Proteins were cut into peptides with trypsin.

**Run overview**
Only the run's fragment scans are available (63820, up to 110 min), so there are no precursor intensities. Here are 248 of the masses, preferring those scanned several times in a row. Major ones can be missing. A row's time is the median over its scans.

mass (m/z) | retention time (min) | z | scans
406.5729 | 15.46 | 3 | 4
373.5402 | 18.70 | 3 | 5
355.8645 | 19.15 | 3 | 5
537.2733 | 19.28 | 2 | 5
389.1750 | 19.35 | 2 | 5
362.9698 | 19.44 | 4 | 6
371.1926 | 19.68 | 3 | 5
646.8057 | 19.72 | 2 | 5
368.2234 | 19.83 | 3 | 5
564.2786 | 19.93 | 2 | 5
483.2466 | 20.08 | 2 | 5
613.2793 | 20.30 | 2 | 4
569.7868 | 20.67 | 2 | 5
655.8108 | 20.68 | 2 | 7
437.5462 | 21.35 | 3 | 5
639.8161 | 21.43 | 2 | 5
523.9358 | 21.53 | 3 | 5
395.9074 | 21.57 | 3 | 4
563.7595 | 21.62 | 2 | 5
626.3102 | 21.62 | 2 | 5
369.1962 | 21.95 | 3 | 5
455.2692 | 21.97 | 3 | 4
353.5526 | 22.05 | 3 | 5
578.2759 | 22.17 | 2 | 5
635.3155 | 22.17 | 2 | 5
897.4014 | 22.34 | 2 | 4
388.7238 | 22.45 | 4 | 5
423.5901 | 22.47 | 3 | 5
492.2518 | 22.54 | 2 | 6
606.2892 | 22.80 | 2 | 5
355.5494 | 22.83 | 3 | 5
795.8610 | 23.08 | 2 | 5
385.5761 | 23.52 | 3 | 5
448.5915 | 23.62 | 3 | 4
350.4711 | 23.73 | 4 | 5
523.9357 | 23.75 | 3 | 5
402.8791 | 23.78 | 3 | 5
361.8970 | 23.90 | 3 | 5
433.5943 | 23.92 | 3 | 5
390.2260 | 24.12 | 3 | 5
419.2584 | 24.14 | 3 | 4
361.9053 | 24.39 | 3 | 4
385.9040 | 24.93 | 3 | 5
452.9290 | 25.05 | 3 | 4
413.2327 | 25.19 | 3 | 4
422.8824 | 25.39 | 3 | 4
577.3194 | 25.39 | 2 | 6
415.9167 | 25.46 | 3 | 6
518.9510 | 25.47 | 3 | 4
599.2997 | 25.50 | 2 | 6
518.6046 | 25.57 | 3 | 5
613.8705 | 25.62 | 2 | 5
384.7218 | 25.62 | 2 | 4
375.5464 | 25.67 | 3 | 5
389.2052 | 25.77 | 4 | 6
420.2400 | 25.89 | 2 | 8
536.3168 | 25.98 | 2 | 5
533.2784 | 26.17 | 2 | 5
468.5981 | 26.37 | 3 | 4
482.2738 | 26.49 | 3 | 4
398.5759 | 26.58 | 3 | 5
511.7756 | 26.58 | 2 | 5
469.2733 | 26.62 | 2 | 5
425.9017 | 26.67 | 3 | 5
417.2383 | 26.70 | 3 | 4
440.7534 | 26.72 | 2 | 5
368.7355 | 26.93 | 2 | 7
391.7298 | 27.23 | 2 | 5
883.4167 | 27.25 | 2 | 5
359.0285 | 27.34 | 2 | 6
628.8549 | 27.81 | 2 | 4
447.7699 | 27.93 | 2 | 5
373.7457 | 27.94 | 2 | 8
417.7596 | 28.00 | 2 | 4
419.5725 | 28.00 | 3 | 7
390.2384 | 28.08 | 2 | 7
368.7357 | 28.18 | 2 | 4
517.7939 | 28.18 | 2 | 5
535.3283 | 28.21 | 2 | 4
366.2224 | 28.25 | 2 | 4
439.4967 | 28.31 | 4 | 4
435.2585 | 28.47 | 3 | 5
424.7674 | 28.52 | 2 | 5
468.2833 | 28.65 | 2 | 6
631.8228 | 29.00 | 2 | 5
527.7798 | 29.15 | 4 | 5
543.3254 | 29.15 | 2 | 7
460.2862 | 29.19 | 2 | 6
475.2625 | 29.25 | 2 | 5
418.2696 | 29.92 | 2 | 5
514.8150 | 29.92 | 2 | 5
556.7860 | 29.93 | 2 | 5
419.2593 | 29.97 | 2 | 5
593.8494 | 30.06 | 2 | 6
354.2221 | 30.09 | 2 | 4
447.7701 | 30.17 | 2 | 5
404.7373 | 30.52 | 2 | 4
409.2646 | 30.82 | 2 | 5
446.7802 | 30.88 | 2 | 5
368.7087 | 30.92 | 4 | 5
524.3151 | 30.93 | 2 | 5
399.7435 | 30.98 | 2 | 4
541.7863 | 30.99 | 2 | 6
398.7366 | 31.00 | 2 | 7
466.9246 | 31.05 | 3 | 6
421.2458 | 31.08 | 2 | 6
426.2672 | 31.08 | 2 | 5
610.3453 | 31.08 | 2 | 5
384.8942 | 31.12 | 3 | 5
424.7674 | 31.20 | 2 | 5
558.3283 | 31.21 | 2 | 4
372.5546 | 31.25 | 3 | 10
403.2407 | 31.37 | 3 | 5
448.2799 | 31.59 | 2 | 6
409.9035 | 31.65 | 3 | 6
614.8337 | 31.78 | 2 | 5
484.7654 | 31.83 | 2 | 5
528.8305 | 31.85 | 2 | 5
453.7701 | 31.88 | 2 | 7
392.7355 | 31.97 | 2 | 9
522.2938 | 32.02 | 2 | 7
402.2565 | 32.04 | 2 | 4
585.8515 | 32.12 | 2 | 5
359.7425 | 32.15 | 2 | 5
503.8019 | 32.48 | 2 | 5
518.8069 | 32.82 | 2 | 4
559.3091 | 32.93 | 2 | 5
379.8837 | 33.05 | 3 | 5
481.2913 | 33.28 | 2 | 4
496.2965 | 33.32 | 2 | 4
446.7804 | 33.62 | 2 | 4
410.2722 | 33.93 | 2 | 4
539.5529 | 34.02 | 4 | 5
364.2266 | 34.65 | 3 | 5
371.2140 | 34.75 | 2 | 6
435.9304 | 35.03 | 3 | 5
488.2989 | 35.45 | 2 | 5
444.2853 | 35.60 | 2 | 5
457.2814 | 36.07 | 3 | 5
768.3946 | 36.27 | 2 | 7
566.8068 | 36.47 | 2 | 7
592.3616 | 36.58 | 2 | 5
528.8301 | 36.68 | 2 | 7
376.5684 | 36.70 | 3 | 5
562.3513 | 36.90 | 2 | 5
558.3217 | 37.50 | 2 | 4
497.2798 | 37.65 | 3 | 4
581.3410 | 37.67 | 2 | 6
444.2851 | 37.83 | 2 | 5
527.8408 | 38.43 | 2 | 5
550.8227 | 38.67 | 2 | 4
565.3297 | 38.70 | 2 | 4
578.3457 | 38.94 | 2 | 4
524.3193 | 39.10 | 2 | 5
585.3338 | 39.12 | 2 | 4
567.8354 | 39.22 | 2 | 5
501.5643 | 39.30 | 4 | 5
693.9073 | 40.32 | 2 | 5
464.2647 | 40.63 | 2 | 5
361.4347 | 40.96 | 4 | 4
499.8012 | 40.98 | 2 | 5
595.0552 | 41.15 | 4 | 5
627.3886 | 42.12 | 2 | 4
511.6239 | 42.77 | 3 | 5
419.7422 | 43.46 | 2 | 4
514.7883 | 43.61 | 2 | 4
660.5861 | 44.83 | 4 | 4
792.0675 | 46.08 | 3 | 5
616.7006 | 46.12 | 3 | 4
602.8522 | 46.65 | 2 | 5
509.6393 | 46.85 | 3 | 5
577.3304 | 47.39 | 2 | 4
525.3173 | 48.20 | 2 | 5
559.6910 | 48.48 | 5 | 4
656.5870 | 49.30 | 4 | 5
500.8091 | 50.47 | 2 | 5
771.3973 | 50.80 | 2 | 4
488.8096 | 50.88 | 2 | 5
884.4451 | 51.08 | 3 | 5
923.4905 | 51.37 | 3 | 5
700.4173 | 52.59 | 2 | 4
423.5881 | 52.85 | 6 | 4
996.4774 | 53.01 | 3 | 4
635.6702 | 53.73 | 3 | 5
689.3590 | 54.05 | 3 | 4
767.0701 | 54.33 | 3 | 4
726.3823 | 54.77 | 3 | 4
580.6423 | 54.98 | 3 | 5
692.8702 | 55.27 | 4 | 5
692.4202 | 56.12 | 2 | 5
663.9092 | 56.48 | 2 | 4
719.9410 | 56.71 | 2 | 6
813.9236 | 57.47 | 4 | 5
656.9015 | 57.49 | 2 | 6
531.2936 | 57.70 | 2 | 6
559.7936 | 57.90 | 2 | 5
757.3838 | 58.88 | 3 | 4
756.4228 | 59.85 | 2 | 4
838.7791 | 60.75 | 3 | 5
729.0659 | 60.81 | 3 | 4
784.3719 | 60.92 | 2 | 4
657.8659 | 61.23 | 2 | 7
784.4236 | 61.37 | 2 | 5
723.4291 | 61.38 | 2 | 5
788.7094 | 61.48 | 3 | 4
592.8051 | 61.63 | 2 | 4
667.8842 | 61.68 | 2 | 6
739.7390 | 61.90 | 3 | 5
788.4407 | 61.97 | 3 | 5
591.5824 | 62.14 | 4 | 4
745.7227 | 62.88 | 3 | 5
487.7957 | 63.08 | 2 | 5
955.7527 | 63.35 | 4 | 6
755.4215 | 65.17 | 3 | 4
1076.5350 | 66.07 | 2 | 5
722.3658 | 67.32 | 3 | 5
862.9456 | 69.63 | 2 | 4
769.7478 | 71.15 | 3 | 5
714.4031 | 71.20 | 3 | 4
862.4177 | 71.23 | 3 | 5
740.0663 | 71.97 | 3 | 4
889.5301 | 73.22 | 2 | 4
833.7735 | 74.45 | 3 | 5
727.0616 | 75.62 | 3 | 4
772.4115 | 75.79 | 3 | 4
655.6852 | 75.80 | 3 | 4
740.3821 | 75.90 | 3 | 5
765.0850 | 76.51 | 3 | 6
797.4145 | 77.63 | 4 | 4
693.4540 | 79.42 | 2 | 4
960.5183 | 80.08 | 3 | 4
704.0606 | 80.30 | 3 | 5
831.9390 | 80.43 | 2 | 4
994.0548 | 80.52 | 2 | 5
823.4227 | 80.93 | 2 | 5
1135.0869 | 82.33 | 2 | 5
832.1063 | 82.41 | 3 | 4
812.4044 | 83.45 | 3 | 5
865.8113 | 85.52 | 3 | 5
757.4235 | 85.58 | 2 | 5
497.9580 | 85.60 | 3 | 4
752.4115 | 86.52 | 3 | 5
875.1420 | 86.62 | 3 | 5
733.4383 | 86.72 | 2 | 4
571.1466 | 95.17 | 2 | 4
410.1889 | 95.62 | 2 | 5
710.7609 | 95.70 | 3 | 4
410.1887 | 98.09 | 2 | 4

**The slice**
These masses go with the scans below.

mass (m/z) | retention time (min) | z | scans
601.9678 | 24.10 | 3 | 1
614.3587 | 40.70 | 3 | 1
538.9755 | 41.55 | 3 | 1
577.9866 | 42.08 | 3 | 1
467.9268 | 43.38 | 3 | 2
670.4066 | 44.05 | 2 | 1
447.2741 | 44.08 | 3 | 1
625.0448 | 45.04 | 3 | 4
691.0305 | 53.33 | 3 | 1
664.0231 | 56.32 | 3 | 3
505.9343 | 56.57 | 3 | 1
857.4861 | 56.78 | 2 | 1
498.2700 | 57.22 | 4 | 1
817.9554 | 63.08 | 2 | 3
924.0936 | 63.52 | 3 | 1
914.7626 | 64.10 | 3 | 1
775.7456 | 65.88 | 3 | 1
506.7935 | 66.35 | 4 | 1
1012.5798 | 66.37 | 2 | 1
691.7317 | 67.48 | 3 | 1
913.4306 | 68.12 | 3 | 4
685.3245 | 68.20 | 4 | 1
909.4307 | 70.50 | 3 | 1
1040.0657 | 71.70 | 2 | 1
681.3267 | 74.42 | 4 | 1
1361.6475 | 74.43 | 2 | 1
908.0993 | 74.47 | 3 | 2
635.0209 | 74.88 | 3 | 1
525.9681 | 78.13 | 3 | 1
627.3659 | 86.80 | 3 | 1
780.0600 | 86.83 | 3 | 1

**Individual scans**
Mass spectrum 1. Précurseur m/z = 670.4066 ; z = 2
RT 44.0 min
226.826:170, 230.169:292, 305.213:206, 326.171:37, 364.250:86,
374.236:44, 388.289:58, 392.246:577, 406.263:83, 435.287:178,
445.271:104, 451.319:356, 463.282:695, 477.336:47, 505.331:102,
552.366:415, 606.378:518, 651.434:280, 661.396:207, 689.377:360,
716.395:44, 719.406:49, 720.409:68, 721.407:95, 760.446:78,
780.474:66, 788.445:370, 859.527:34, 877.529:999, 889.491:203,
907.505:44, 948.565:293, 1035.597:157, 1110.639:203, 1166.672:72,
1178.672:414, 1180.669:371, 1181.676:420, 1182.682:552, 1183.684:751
Assignments: 305.21 [cleaved tag], 326.17 [int PEV], 364.25 [a1], 392.25 [b1], 435.29 [a2], 445.27 [b2-H2O], 451.32 [y1], 463.28 [b2], 552.37 [y2], 651.43 [y3], 661.40 [precursor-H2O(2+)], 689.38 [b4], 760.45 [a5], 780.47 [y4], 788.45 [b5], 877.53 [y5], 889.49 [b6], 948.57 [y6]
Peptide call: (tmtpro)-SAPEVTK(tmtpro)
Match confidence: 99%

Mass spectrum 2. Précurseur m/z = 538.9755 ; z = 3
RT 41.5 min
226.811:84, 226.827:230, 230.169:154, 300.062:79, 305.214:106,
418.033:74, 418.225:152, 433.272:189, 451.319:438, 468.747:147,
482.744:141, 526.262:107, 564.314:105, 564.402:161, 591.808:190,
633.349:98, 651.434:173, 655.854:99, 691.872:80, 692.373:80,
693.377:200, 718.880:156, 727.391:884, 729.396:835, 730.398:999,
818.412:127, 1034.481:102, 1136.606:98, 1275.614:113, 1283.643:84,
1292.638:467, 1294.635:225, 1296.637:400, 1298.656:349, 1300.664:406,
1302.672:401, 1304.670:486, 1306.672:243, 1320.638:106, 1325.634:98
Assignments: 305.21 [cleaved tag], 418.23 [b4(2+)], 433.27 [b1], 451.32 [y1], 482.74 [b5(2+)], 526.26 [b6(2+)], 564.31 [b2], 564.40 [y2], 651.43 [y3], 818.41 [b4-NH3], 1034.48 [b6-NH3]
Peptide call: (tmtpro)-QMRDESIK(tmtpro)
Match confidence: 99%

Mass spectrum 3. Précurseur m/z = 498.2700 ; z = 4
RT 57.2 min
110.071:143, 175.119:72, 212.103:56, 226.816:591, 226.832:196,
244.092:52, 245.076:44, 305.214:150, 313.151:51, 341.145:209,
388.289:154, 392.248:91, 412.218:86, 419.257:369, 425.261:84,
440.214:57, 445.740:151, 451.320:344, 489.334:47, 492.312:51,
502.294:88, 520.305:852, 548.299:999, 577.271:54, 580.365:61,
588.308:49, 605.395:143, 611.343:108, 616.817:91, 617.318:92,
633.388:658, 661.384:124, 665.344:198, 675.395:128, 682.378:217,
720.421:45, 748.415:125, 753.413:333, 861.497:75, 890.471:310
Assignments: 110.07 [imm H], 175.12 [y1], 212.10 [int PGG], 244.09 [int GGE], 305.21 [cleaved tag], 341.15 [int PGGE], 419.26 [b1], 425.26 [y3], 440.21 [int PGGEV], 445.74 [y7(2+)], 520.31 [a2], 548.30 [b2], 577.27 [int PGGEVH], 588.31 [y10(2+)], 611.34 [y4], 616.82 [y11(2+)], 617.32 [y11(2+) M+1], 633.39 [a3], 661.38 [b3], 665.34 [y12(2+)], 682.38 [y5], 753.41 [y6], 890.47 [y7]
Peptide call: (tmtpro)-NELPGGEVHAAWHLR
Match confidence: 99%

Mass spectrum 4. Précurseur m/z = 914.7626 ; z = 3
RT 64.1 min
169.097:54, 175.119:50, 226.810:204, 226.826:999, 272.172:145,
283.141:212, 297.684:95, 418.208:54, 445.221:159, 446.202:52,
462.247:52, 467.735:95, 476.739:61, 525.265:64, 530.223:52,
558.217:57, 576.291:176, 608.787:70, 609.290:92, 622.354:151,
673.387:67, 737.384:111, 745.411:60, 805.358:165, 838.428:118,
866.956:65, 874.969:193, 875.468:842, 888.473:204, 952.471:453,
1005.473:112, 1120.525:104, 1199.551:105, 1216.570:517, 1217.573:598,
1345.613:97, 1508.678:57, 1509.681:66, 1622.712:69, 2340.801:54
Assignments: 169.10 [int PA], 175.12 [y1], 272.17 [y2], 283.14 [int NPA], 445.22 [y3-NH3], 446.20 [int PANY], 462.25 [y3], 576.29 [y4], 608.79 [y10(2+)], 609.29 [y10(2+) M+1], 622.35 [b3], 673.39 [b4-CH4SO], 737.38 [b4], 805.36 [y6], 838.43 [b5], 888.47 [b6-CH4SO], 952.47 [b6], 1005.47 [y8], 1199.55 [y10-NH3], 1216.57 [y10], 1217.57 [b9-NH3], 1345.61 [y11], 1508.68 [y12], 1509.68 [b11-NH3], 1622.71 [y13]
Peptide call: (tmtpro)-M(ox)GIDTNPANYEPNSINDNW(kyn)PR
Match confidence: 90%

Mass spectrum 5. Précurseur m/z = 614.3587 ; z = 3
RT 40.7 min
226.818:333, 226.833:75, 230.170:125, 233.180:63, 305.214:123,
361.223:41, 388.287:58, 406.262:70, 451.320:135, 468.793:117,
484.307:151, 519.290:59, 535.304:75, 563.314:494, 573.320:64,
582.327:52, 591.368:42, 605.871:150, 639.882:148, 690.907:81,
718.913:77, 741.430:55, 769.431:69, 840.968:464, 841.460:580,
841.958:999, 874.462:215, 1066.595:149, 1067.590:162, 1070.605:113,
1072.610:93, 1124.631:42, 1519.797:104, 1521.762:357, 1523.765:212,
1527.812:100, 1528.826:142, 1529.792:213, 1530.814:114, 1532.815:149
Assignments: 305.21 [cleaved tag], 361.22 [y3], 406.26 [b1], 484.31 [b3(2+)], 535.30 [b2], 563.31 [y5], 639.88 [b6(2+)], 874.46 [y8]
Peptide call: (tmtpro)-TQ(deam)K(tmtpro)PVDTTVSR
Match confidence: 99%

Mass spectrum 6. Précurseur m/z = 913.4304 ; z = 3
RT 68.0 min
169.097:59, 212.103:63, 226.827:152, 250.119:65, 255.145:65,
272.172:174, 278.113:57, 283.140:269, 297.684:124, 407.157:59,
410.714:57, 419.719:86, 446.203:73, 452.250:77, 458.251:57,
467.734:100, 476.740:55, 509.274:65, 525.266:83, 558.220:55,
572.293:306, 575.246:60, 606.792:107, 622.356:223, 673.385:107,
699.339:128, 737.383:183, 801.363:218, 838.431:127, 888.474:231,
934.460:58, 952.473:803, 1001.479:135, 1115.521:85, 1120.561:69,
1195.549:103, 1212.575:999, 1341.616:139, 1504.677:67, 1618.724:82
Compared with scan 4, this peptide measures about 4.00 Da lighter. Shared peaks include scan 4's b3, b4, b5, b6 and y2. Moved by the same mass: scan 4's y3 to 458.25, y4 to 572.29, y6 to 801.36, y8 to 1001.48, y10 to 1212.58.
Assignments: 169.10 [int PA], 212.10 [int NP], 250.12 [int NY-CO], 255.15 [y2-NH3], 272.17 [y2], 278.11 [int NY], 283.14 [int NPA], 407.16 [int NYE], 446.20 [int PANY], 452.25 [b1], 458.25 [y3], 509.27 [b2], 572.29 [y4], 575.25 [int PANYE], 606.79 [y10(2+)], 622.36 [b3], 673.39 [b4-CH4SO], 737.38 [b4], 801.36 [y6], 838.43 [b5], 888.47 [b6-CH4SO], 934.46 [b6-H2O], 952.47 [b6], 1001.48 [y8], 1115.52 [y9], 1120.56 [b8], 1195.55 [y10-NH3], 1212.58 [y10], 1341.62 [y11], 1504.68 [y12], 1618.72 [y13]
Peptide call: (tmtpro)-M(ox)GIDTNPANYEPNSINDNWPR
Match confidence: 99%

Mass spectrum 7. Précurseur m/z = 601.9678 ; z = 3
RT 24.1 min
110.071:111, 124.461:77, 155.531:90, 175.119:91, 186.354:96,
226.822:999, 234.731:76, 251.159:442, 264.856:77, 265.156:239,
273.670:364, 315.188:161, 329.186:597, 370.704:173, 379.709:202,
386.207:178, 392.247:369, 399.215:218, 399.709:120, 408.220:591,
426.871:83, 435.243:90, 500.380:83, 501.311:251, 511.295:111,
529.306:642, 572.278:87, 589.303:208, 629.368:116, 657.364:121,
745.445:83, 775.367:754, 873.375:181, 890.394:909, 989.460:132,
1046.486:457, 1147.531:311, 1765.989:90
Assignments: 110.07 [imm H], 175.12 [y1], 265.16 [b2(2+)], 329.19 [b3(2+)], 370.70 [b4-H2O(2+)], 379.71 [b4(2+)], 392.25 [b1], 399.22 [b5-H2O(2+)], 399.71 [b5-NH3(2+)], 408.22 [b5(2+)], 501.31 [a2], 511.30 [b2-H2O], 529.31 [b2], 572.28 [y5-NH3], 589.30 [y5], 629.37 [a3], 657.36 [b3], 775.37 [y7], 873.38 [y8-NH3], 890.39 [y8], 989.46 [y9], 1046.49 [y10], 1147.53 [y11]
Peptide call: (tmtpro)-SHQTGVN(deam)GENNSVR
Match confidence: 99%

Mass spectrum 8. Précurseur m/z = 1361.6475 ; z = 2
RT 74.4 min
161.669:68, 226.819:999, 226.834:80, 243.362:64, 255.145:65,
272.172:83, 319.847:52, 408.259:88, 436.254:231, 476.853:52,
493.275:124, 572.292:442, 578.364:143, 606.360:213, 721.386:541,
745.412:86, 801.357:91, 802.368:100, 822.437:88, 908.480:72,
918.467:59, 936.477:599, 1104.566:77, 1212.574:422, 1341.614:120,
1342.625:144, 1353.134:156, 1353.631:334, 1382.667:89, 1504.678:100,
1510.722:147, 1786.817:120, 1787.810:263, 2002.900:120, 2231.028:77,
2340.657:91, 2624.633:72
Relative to scan 6, the neutral mass is about 15.99 Da lighter. Shared peaks include scan 6's y2, y4, y6, y10, y11 and y12. Shifted by that mass: that scan's b1 to 436.25, b2 to 493.28, b3 to 606.36, b4 to 721.39, b5 to 822.44.
Assignments: 255.15 [y2-NH3], 272.17 [y2], 408.26 [a1], 436.25 [b1], 493.28 [b2], 572.29 [y4], 578.36 [a3], 606.36 [b3], 721.39 [b4], 801.36 [y6], 822.44 [b5], 908.48 [a6], 918.47 [b6-H2O], 936.48 [b6], 1104.57 [b8], 1212.57 [y10], 1341.61 [y11], 1342.63 [y11 M+1], 1353.13 [precursor-NH3(2+)], 1353.63 [precursor-NH3(2+) M+1], 1504.68 [y12], 1510.72 [b11], 1786.82 [y15]
Peptide call: (tmtpro)-MGIDTNPANYEPNSINDNWPR
Match confidence: 99%

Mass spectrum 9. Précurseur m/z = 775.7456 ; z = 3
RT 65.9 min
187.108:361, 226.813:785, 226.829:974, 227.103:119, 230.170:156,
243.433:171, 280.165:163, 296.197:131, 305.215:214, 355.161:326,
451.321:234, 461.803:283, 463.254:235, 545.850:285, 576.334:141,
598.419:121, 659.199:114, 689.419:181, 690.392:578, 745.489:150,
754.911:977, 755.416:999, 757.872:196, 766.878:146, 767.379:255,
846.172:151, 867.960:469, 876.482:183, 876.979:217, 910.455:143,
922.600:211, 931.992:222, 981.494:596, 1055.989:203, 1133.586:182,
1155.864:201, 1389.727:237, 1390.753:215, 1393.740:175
Assignments: 305.22 [cleaved tag], 355.16 [int PEQ], 461.80 [b3(2+)], 463.25 [y4], 545.85 [b5(2+)], 690.39 [b8(2+)], 754.91 [b9(2+)], 755.42 [b9(2+) M+1], 867.96 [b11(2+)], 922.60 [b3], 931.99 [b12(2+)]
Peptide call: (tmtpro)-ANK(tmtpro)PASSDEPEQPSLF
Match confidence: 90%

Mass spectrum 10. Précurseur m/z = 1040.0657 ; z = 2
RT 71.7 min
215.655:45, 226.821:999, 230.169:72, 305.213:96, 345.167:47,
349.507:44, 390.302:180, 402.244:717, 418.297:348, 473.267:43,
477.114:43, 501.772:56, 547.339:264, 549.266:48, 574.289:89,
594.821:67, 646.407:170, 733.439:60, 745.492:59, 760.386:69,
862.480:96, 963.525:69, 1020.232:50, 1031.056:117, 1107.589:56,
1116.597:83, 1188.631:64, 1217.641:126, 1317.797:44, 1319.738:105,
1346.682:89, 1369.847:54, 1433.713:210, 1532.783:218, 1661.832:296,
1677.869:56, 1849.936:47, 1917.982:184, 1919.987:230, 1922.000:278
Assignments: 305.21 [cleaved tag], 390.30 [a1], 402.24 [y4], 418.30 [b1], 547.34 [b2], 574.29 [y6], 646.41 [b3], 733.44 [b4], 760.39 [y8], 862.48 [b5], 963.53 [b6], 1031.06 [precursor-H2O(2+)], 1107.59 [b8], 1116.60 [y12], 1188.63 [b9-H2O], 1217.64 [y13], 1319.74 [b10], 1346.68 [y14], 1433.71 [y15], 1532.78 [y16], 1661.83 [y17], 1677.87 [b14]
Peptide call: (tmtpro)-IEVSETGSVLSVGDGVAR
Match confidence: 99%

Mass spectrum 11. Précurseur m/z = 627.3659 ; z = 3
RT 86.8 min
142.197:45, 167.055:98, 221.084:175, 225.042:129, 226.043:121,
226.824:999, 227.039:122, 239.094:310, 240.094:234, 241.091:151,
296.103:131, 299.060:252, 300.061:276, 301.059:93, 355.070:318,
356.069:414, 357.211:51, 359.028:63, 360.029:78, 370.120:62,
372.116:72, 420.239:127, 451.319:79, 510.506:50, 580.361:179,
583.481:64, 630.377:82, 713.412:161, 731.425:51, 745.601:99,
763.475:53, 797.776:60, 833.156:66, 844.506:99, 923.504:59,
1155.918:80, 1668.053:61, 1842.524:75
Assignments: 420.24 [b1], 451.32 [y1], 580.36 [y2], 630.38 [b3], 713.41 [b4-H2O], 731.43 [b4], 844.51 [b5], 923.50 [y5]
Peptide call: (tmtpro)-DPLTLIDEVEK(tmtpro)
Match confidence: 90%

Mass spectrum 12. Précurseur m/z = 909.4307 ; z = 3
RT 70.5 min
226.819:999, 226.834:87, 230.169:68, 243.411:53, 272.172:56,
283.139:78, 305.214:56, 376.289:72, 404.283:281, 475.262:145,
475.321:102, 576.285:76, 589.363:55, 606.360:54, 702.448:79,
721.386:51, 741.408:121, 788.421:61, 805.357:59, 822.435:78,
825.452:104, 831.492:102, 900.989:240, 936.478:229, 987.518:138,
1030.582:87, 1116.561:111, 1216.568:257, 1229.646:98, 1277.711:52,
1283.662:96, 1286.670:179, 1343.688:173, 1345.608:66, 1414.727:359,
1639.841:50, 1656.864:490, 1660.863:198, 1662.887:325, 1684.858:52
Assignments: 272.17 [y2], 305.21 [cleaved tag], 475.26 [b2-H2O], 576.29 [y4], 606.36 [b3], 721.39 [b4], 805.36 [y6], 822.44 [b5], 936.48 [b6], 1216.57 [y10], 1345.61 [y11]
Peptide call: (tmtpro)-MGIDTNPANYEPNSINDNW(kyn)PR
Match confidence: 40%

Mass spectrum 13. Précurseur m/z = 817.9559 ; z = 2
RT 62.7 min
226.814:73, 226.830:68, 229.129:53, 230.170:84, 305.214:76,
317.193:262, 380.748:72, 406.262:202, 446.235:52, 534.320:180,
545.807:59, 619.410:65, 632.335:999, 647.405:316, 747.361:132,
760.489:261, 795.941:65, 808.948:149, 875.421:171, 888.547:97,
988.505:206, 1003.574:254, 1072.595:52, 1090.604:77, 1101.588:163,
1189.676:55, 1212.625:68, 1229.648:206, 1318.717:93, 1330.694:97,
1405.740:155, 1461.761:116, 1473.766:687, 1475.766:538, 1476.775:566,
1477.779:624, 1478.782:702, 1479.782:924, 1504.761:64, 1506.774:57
Assignments: 229.13 [y2-NH3], 305.21 [cleaved tag], 317.19 [y3], 406.26 [b1], 446.24 [y4], 534.32 [b2], 619.41 [a3], 632.34 [y6], 647.41 [b3], 747.36 [y7], 760.49 [b4], 808.95 [precursor-H2O(2+)], 875.42 [y8], 888.55 [b5], 988.51 [y9], 1003.57 [b6], 1072.60 [b7-H2O], 1090.60 [b7], 1101.59 [y10], 1189.68 [b8], 1212.63 [y11-NH3], 1229.65 [y11], 1318.72 [b9]
Peptide call: (tmtpro)-TQLLQDSVEAAR
Match confidence: 99%

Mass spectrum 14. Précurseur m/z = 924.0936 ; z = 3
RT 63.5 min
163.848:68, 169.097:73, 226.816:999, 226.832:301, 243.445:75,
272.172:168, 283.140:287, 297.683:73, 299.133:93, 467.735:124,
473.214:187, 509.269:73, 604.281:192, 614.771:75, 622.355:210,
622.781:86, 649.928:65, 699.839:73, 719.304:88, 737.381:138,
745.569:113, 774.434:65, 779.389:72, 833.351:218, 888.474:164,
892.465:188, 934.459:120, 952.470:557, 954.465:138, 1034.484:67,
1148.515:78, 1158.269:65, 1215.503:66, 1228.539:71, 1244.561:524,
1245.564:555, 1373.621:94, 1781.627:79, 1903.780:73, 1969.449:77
Relative to scan 6, this peptide measures about 31.99 Da heavier. The peaks in common include that scan's b2, b3, b4, b6 and y2. Shifted by that mass, divided by the ion's charge: scan 6's y4 to 604.28, y6 to 833.35, y10 to 1244.56, y10(2+) to 622.78, y11 to 1373.62.
Assignments: 272.17 [y2], 283.14 [int NPA], 299.13 [int PNS], 473.21 [y3-NH3], 509.27 [b2], 604.28 [y4], 622.36 [b3], 622.78 [y10(2+)], 719.30 [y5], 737.38 [b4], 774.43 [b5-CH4SO], 833.35 [y6], 888.47 [b6-CH4SO], 934.46 [b6-H2O], 952.47 [b6], 1244.56 [y10], 1245.56 [y10 M+1], 1373.62 [y11]
Peptide call: (tmtpro)-M(ox)GIDTNPANYEPNSINDNW(diox)PR
Match confidence: 90%

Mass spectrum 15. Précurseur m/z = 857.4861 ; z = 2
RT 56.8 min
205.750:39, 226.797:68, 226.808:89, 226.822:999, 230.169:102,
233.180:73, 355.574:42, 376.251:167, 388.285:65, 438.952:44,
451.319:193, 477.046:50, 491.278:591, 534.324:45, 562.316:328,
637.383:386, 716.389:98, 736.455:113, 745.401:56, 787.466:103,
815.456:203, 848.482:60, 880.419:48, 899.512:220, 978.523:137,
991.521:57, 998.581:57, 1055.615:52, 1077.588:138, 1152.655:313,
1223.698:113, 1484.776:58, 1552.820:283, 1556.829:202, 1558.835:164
Assignments: 376.25 [b1], 451.32 [y1], 491.28 [b2], 534.32 [a3], 562.32 [b3], 637.38 [y3], 716.39 [b5], 736.46 [y4], 787.47 [a6], 815.46 [b6], 848.48 [precursor-H2O(2+)], 899.51 [y5], 978.52 [b7], 998.58 [y6], 1055.62 [y7], 1077.59 [b8], 1152.66 [y8], 1223.70 [y9]
Peptide call: (tmtpro)-ADAPGVYVGEK(tmtpro)
Match confidence: 99%

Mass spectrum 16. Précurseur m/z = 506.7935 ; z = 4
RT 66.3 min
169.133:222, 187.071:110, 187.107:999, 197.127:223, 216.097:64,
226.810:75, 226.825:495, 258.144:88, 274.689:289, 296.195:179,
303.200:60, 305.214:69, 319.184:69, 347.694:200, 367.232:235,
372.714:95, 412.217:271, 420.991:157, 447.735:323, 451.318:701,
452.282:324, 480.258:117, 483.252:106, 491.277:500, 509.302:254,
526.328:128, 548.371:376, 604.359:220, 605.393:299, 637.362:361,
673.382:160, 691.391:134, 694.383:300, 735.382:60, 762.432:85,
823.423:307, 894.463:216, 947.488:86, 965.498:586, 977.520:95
Assignments: 258.14 [int SIG], 274.69 [y2(2+)], 303.20 [y3(2+)], 305.21 [cleaved tag], 451.32 [y1], 491.28 [b2], 548.37 [y2], 604.36 [b3], 605.39 [y3], 673.38 [b4-H2O], 691.39 [b4], 762.43 [b5], 977.52 [b7]
Peptide call: (tmtpro)-GEISATNIESIGPK(tmtpro)
Match confidence: 99%

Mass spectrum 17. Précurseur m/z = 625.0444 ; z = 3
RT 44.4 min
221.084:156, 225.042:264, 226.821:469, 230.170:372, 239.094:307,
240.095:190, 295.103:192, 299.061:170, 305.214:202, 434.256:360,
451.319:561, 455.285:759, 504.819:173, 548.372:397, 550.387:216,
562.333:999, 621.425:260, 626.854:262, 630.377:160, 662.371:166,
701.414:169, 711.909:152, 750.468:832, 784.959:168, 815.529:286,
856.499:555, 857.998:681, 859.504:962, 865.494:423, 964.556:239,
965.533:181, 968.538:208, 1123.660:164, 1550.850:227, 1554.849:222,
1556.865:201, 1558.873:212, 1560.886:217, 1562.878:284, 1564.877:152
Assignments: 305.21 [cleaved tag], 451.32 [y1], 455.29 [b3(2+)], 504.82 [b4(2+)], 550.39 [y2], 562.33 [b5(2+)], 621.43 [y3], 626.85 [b6(2+)], 662.37 [b7(2+)], 711.91 [b8(2+)], 750.47 [y4], 865.49 [y5], 964.56 [y6], 1123.66 [b5]
Peptide call: (tmtpro)-GK(tmtpro)DVN(deam)EAVK(tmtpro)
Match confidence: 99%

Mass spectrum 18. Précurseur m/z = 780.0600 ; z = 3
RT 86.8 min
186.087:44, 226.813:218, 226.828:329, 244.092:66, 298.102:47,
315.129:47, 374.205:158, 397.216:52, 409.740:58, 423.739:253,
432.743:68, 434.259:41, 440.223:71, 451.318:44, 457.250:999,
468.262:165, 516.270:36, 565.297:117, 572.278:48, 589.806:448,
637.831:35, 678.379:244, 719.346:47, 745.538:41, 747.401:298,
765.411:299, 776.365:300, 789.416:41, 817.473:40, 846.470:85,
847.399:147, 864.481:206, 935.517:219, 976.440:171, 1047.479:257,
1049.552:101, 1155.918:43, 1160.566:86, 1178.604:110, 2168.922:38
Assignments: 186.09 [int AN], 244.09 [int NE], 315.13 [int ANE], 434.26 [b1], 440.22 [y4-NH3], 457.25 [y4], 565.30 [b2], 572.28 [y5], 678.38 [b3], 719.35 [y6], 747.40 [b4-H2O], 765.41 [b4], 776.37 [y7], 846.47 [b5-H2O], 847.40 [y8], 864.48 [b5], 935.52 [b6], 976.44 [y9], 1047.48 [y10], 1049.55 [b7], 1160.57 [y11], 1178.60 [b8]
Peptide call: (tmtpro)-EMISVANEIAEAGFDPQGR
Match confidence: 99%

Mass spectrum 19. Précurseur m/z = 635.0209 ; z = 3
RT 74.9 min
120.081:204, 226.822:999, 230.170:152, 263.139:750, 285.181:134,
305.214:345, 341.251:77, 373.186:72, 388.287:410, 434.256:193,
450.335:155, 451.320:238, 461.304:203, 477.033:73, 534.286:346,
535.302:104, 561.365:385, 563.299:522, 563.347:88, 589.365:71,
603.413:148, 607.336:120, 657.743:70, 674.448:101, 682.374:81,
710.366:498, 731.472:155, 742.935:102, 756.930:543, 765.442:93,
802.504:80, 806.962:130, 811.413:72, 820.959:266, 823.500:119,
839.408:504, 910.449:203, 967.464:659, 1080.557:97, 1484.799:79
Assignments: 120.08 [imm F], 263.14 [y2], 305.21 [cleaved tag], 373.19 [y3-H2O], 434.26 [b1], 535.30 [a2], 561.37 [int K(tmtpro)Q], 563.30 [b2], 603.41 [int GIK(tmtpro)], 674.45 [int IK(tmtpro)Q], 682.37 [a3], 710.37 [b3], 731.47 [int GIK(tmtpro)Q], 756.93 [b8(2+)], 811.41 [a4], 820.96 [b9(2+)], 823.50 [y4], 839.41 [b4], 910.45 [b5], 967.46 [b6], 1080.56 [b7]
Peptide call: (tmtpro)-EEFEAGIK(tmtpro)QPF
Match confidence: 99%

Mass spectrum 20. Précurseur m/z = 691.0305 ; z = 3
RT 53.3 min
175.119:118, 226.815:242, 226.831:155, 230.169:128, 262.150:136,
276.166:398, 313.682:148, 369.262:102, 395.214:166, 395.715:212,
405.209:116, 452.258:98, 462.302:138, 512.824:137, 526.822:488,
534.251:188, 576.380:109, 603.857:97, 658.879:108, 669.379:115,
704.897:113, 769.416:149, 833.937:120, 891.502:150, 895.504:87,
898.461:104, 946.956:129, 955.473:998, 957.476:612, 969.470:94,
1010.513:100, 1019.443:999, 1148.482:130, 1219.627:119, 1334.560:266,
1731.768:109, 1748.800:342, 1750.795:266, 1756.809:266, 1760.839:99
Assignments: 175.12 [y1], 276.17 [y2], 369.26 [b1(2+)], 405.21 [y3], 462.30 [b2(2+)], 526.82 [b3(2+)], 534.25 [y4], 603.86 [b5(2+)], 669.38 [b6(2+)], 704.90 [b7(2+)], 769.42 [b8(2+)], 833.94 [b9(2+)], 898.46 [b10(2+)], 1019.44 [y9], 1148.48 [y10], 1334.56 [y11]
Peptide call: (tmtpro)-K(tmtpro)WEPGMAEEETR
Match confidence: 99%

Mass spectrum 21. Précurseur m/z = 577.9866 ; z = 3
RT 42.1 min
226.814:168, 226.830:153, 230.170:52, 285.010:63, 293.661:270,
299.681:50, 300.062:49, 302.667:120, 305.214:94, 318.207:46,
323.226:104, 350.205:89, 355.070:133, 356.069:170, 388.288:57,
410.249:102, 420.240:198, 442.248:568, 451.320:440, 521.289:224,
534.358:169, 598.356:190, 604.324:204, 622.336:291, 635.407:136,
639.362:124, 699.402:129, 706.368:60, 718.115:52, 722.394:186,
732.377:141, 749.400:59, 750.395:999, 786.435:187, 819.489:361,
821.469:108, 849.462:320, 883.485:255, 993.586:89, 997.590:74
Assignments: 299.68 [y2(2+)], 305.21 [cleaved tag], 318.21 [y3-CH4SO(2+)], 350.21 [y3(2+)], 410.25 [y5-CH4SO(2+)], 420.24 [b1], 442.25 [y5(2+)], 451.32 [y1], 521.29 [b2], 534.36 [y2-CH4SO], 598.36 [y2], 604.32 [b3-H2O], 622.34 [b3], 635.41 [y3-CH4SO], 699.40 [y3], 750.40 [b4], 786.44 [y4], 819.49 [y5-CH4SO], 821.47 [a5], 849.46 [b5], 883.49 [y5]
Peptide call: (tmtpro)-DTTQVPSTM(ox)K(tmtpro)
Match confidence: 99%

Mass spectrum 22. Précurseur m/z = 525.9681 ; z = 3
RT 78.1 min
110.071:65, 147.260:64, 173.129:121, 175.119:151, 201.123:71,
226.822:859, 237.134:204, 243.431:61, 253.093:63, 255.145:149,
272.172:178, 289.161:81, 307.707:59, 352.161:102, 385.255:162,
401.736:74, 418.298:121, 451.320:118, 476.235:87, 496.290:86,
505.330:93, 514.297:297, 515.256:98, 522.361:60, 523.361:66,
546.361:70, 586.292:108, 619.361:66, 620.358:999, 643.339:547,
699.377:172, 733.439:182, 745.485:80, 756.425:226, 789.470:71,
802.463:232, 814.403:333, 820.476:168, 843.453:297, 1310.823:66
Assignments: 173.13 [int IS-CO], 175.12 [y1], 201.12 [int IS], 255.15 [y2-NH3], 272.17 [y2], 385.26 [y3], 418.30 [b1], 496.29 [y4-H2O], 505.33 [b2], 514.30 [y4], 620.36 [b3], 643.34 [y5], 733.44 [b4], 756.43 [y6], 802.46 [b5-H2O], 820.48 [b5], 843.45 [y7]
Peptide call: (tmtpro)-LSDISLEELPR
Match confidence: 99%

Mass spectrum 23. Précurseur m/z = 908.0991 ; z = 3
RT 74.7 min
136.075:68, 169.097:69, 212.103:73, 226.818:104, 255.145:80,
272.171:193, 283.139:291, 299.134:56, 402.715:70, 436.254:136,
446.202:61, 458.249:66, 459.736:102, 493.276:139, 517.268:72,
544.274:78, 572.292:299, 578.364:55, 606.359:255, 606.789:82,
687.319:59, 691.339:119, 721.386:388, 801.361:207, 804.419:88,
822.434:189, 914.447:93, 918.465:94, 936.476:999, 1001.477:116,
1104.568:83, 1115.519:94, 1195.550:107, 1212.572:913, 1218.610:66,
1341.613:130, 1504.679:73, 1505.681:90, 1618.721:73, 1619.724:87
Same neutral mass as scan 8, in a different charge state and at about the same time. The peaks in common include that scan's b6, b8, y2, y4, y6, y10, y11 and y12.
Assignments: 136.08 [imm Y], 169.10 [int PA], 212.10 [int NP], 255.15 [y2-NH3], 272.17 [y2], 283.14 [int NPA], 299.13 [int PNS], 436.25 [b1], 446.20 [int PANY], 458.25 [y3], 493.28 [b2], 572.29 [y4], 578.36 [a3], 606.36 [b3], 606.79 [y10(2+)], 687.32 [y5], 721.39 [b4], 801.36 [y6], 804.42 [b5-H2O], 822.43 [b5], 914.45 [y7], 918.47 [b6-H2O], 936.48 [b6], 1001.48 [y8], 1104.57 [b8], 1115.52 [y9], 1195.55 [y10-NH3], 1212.57 [y10], 1218.61 [b9], 1341.61 [y11], 1504.68 [y12], 1505.68 [y12 M+1], 1618.72 [y13], 1619.72 [y13 M+1]
Peptide call: (tmtpro)-MGIDTNPANYEPNSINDNWPR
Match confidence: 99%

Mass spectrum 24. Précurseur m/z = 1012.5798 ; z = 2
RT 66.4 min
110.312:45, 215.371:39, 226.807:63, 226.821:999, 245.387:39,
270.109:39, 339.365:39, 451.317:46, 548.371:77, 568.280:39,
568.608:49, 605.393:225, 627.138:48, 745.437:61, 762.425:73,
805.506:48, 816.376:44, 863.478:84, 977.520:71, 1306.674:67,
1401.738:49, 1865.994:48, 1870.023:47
The same neutral mass as scan 16, at another charge and at about the same time. Shared peaks include scan 16's b5, b7, y1, y2 and y3.
Assignments: 451.32 [y1], 548.37 [y2], 605.39 [y3], 762.43 [b5], 805.51 [y5], 863.48 [b6], 977.52 [b7], 1306.67 [b10], 1401.74 [b11-H2O]
Peptide call: (tmtpro)-GEISATNIESIGPK(tmtpro)
Match confidence: 99%

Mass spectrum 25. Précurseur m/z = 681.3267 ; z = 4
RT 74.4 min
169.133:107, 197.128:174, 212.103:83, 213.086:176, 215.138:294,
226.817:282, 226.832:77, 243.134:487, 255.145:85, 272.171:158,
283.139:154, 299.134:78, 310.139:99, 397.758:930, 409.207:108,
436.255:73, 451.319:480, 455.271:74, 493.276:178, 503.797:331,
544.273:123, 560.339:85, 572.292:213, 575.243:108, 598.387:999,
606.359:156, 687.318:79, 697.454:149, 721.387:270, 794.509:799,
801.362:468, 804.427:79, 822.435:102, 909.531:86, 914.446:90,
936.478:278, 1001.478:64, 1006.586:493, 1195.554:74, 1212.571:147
The same neutral mass as scan 23, in a different charge state and at about the same time. Recurring here: scan 23's b6, y2, y4, y5, y6, y7, y8 and y10.
Assignments: 255.15 [y2-NH3], 272.17 [y2], 283.14 [int NPA], 299.13 [int PNS], 436.26 [b1], 493.28 [b2], 572.29 [y4], 575.24 [int PANYE], 606.36 [b3], 687.32 [y5], 721.39 [b4], 801.36 [y6], 804.43 [b5-H2O], 822.44 [b5], 914.45 [y7], 936.48 [b6], 1001.48 [y8], 1195.55 [y10-NH3], 1212.57 [y10]
Peptide call: (tmtpro)-MGIDTNPANYEPNSINDNWPR
Match confidence: 99%

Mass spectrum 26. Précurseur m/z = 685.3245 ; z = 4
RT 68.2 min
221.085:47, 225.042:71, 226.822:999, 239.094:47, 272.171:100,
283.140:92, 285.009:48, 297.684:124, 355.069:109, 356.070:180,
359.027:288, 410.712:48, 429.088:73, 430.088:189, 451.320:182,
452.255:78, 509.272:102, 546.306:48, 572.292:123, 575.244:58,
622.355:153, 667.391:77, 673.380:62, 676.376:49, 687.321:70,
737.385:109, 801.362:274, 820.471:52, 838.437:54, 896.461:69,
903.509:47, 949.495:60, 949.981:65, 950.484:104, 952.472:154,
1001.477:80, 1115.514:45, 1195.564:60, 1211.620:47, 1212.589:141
Same neutral mass as scan 6, in a different charge state and at about the same time. Shared peaks include scan 6's b5, b6, y2, y4, y6, y8, y9 and y10.
Assignments: 272.17 [y2], 283.14 [int NPA], 452.26 [b1], 509.27 [b2], 572.29 [y4], 575.24 [int PANYE], 622.36 [b3], 673.38 [b4-CH4SO], 687.32 [y5], 737.39 [b4], 801.36 [y6], 838.44 [b5], 952.47 [b6], 1001.48 [y8], 1115.51 [y9], 1195.56 [y10-NH3], 1212.59 [y10]
Peptide call: (tmtpro)-M(ox)GIDTNPANYEPNSINDNWPR
Match confidence: 99%

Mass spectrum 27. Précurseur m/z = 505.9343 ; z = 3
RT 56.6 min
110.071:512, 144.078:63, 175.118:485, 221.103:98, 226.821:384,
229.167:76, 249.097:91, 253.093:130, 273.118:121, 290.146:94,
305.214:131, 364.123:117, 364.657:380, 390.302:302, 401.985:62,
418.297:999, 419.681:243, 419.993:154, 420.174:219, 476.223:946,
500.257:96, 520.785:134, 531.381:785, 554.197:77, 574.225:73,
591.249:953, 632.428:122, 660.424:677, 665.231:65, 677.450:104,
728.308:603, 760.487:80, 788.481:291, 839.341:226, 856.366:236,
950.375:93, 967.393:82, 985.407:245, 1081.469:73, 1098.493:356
Assignments: 110.07 [imm H], 175.12 [y1], 253.09 [int HD], 273.12 [y2-NH3], 290.15 [y2], 305.21 [cleaved tag], 364.66 [y5(2+)], 390.30 [a1], 418.30 [b1], 419.68 [y6-H2O(2+)], 420.17 [y6-NH3(2+)], 476.22 [y3], 500.26 [precursor-NH3(3+)], 520.79 [b6(2+)], 531.38 [b2], 554.20 [int HDWD], 574.23 [y4-NH3], 591.25 [y4], 632.43 [a3], 660.42 [b3], 728.31 [y5], 760.49 [a4], 788.48 [b4], 839.34 [y6-NH3], 856.37 [y6], 967.39 [y7-H2O], 985.41 [y7], 1081.47 [y8-NH3], 1098.49 [y8]
Peptide call: (tmtpro)-ILEQHDWDR
Match confidence: 99%

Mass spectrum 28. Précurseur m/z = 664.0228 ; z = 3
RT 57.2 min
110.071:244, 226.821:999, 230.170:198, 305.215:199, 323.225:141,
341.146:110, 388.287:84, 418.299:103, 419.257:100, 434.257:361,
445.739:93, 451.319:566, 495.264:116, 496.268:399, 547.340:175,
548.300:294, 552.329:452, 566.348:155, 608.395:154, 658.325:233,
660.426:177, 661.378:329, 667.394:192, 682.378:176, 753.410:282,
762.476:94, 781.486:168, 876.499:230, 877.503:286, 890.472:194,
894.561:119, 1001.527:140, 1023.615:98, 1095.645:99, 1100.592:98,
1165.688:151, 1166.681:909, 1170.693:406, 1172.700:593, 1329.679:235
Same neutral mass as scan 3, at another charge and at about the same time. Shared peaks include that scan's b1, b2, b3, y5, y6, y7 and y7(2+).
Assignments: 110.07 [imm H], 305.22 [cleaved tag], 341.15 [int PGGE], 419.26 [b1], 445.74 [y7(2+)], 548.30 [b2], 661.38 [b3], 682.38 [y5], 753.41 [y6], 890.47 [y7], 1001.53 [b7], 1100.59 [b8], 1329.68 [y12]
Peptide call: (tmtpro)-NELPGGEVHAAWHLR
Match confidence: 99%

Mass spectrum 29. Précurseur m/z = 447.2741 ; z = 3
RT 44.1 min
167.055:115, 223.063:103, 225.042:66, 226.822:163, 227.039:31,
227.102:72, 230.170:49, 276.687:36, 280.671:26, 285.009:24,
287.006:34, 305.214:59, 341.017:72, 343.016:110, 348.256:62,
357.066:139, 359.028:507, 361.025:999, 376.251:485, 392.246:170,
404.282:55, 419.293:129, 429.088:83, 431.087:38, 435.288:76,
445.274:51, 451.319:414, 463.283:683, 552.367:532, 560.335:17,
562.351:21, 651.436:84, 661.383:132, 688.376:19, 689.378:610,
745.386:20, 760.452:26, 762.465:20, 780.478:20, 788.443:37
Same neutral mass as scan 1, at another charge and at about the same time. Recurring here: scan 1's b1, b2, b4, b5, y1, y2, y3 and y4.
Assignments: 227.10 [int PE], 276.69 [y2(2+)], 305.21 [cleaved tag], 392.25 [b1], 435.29 [a2], 445.27 [b2-H2O], 451.32 [y1], 463.28 [b2], 552.37 [y2], 560.34 [b3], 651.44 [y3], 661.38 [a4], 689.38 [b4], 760.45 [a5], 762.47 [y4-H2O], 780.48 [y4], 788.44 [b5]
Peptide call: (tmtpro)-SAPEVTK(tmtpro)
Match confidence: 99%

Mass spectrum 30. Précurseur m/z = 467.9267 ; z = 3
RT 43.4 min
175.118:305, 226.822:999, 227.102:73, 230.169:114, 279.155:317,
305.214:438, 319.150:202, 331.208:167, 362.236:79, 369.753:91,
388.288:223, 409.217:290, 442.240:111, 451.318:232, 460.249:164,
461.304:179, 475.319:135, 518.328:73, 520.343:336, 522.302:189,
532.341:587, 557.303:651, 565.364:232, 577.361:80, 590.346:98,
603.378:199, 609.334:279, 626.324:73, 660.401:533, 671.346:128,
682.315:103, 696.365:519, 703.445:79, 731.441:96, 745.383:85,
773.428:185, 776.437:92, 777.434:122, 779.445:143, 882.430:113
Assignments: 175.12 [y1], 305.21 [cleaved tag], 409.22 [y3], 520.34 [b2], 522.30 [y4], 577.36 [b3], 609.33 [y5], 696.37 [y6], 882.43 [y8]
Peptide call: SK(tmtpro)GESSLFSR
Match confidence: 99%
Probably co-isolated: (tmtpro)-GLGAGANPEVGR, charge 3, m/z 467.93; its peaks: 331.21 [y3], 460.25 [y4], 475.32 [b2], 532.34 [b3], 557.30 [y5], 603.38 [b4], 660.40 [b5], 671.35 [y6]

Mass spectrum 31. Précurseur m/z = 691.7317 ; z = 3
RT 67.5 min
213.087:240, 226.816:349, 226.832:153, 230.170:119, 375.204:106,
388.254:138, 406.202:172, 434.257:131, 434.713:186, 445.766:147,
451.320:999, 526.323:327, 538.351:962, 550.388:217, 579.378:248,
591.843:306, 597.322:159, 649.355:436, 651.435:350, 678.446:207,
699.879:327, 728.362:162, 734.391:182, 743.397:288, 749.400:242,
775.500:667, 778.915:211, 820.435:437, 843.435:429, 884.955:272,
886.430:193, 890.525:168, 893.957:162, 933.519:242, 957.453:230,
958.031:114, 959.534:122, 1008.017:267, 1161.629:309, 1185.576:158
Assignments: 388.25 [y4(2+)], 451.32 [y1], 550.39 [y2], 678.45 [y3], 749.40 [b4], 775.50 [y4], 820.44 [b5], 933.52 [b6], 1161.63 [b8]
Peptide call: (tmtpro)-DTVEAIIDHPQVK(tmtpro)
Match confidence: 99%
Probably co-isolated: (tmtpro)-EYMTGALDPDVQK(tmtpro), charge 3, m/z 692.37; its peaks: 579.38 [y2], 597.32 [b2], 728.36 [b3], 886.43 [b5], 890.53 [y5], 1185.58 [b8]

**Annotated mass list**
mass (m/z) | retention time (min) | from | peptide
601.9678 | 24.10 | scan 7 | (tmtpro)-SHQTGVN(deam)GENNSVR
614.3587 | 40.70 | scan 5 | (tmtpro)-TQ(deam)K(tmtpro)PVDTTVSR
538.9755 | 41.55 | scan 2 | (tmtpro)-QMRDESIK(tmtpro)
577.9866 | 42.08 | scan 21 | (tmtpro)-DTTQVPSTM(ox)K(tmtpro)
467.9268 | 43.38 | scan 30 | SK(tmtpro)GESSLFSR
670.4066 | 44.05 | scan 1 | (tmtpro)-SAPEVTK(tmtpro)
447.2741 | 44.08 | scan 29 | (tmtpro)-SAPEVTK(tmtpro)
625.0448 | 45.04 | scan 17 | (tmtpro)-GK(tmtpro)DVN(deam)EAVK(tmtpro)
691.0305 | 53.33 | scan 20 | (tmtpro)-K(tmtpro)WEPGMAEEETR
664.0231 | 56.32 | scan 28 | (tmtpro)-NELPGGEVHAAWHLR
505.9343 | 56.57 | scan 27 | (tmtpro)-ILEQHDWDR
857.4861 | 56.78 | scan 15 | (tmtpro)-ADAPGVYVGEK(tmtpro)
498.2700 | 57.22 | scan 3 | (tmtpro)-NELPGGEVHAAWHLR
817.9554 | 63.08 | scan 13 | (tmtpro)-TQLLQDSVEAAR
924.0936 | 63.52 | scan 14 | (tmtpro)-M(ox)GIDTNPANYEPNSINDNW(diox)PR
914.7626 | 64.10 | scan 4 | (tmtpro)-M(ox)GIDTNPANYEPNSINDNW(kyn)PR
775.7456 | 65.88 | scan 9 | (tmtpro)-ANK(tmtpro)PASSDEPEQPSLF
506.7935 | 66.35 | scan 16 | (tmtpro)-GEISATNIESIGPK(tmtpro)
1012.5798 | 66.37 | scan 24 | (tmtpro)-GEISATNIESIGPK(tmtpro)
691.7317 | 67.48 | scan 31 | (tmtpro)-DTVEAIIDHPQVK(tmtpro)
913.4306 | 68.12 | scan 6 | (tmtpro)-M(ox)GIDTNPANYEPNSINDNWPR
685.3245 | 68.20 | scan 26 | (tmtpro)-M(ox)GIDTNPANYEPNSINDNWPR
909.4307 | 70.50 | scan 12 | (tmtpro)-MGIDTNPANYEPNSINDNW(kyn)PR (only a guess)
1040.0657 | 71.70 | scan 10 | (tmtpro)-IEVSETGSVLSVGDGVAR
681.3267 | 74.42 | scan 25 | (tmtpro)-MGIDTNPANYEPNSINDNWPR
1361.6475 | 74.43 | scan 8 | (tmtpro)-MGIDTNPANYEPNSINDNWPR
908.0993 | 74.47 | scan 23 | (tmtpro)-MGIDTNPANYEPNSINDNWPR
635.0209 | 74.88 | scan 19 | (tmtpro)-EEFEAGIK(tmtpro)QPF
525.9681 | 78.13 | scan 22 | (tmtpro)-LSDISLEELPR
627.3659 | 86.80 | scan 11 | (tmtpro)-DPLTLIDEVEK(tmtpro)
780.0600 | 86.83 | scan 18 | (tmtpro)-EMISVANEIAEAGFDPQGR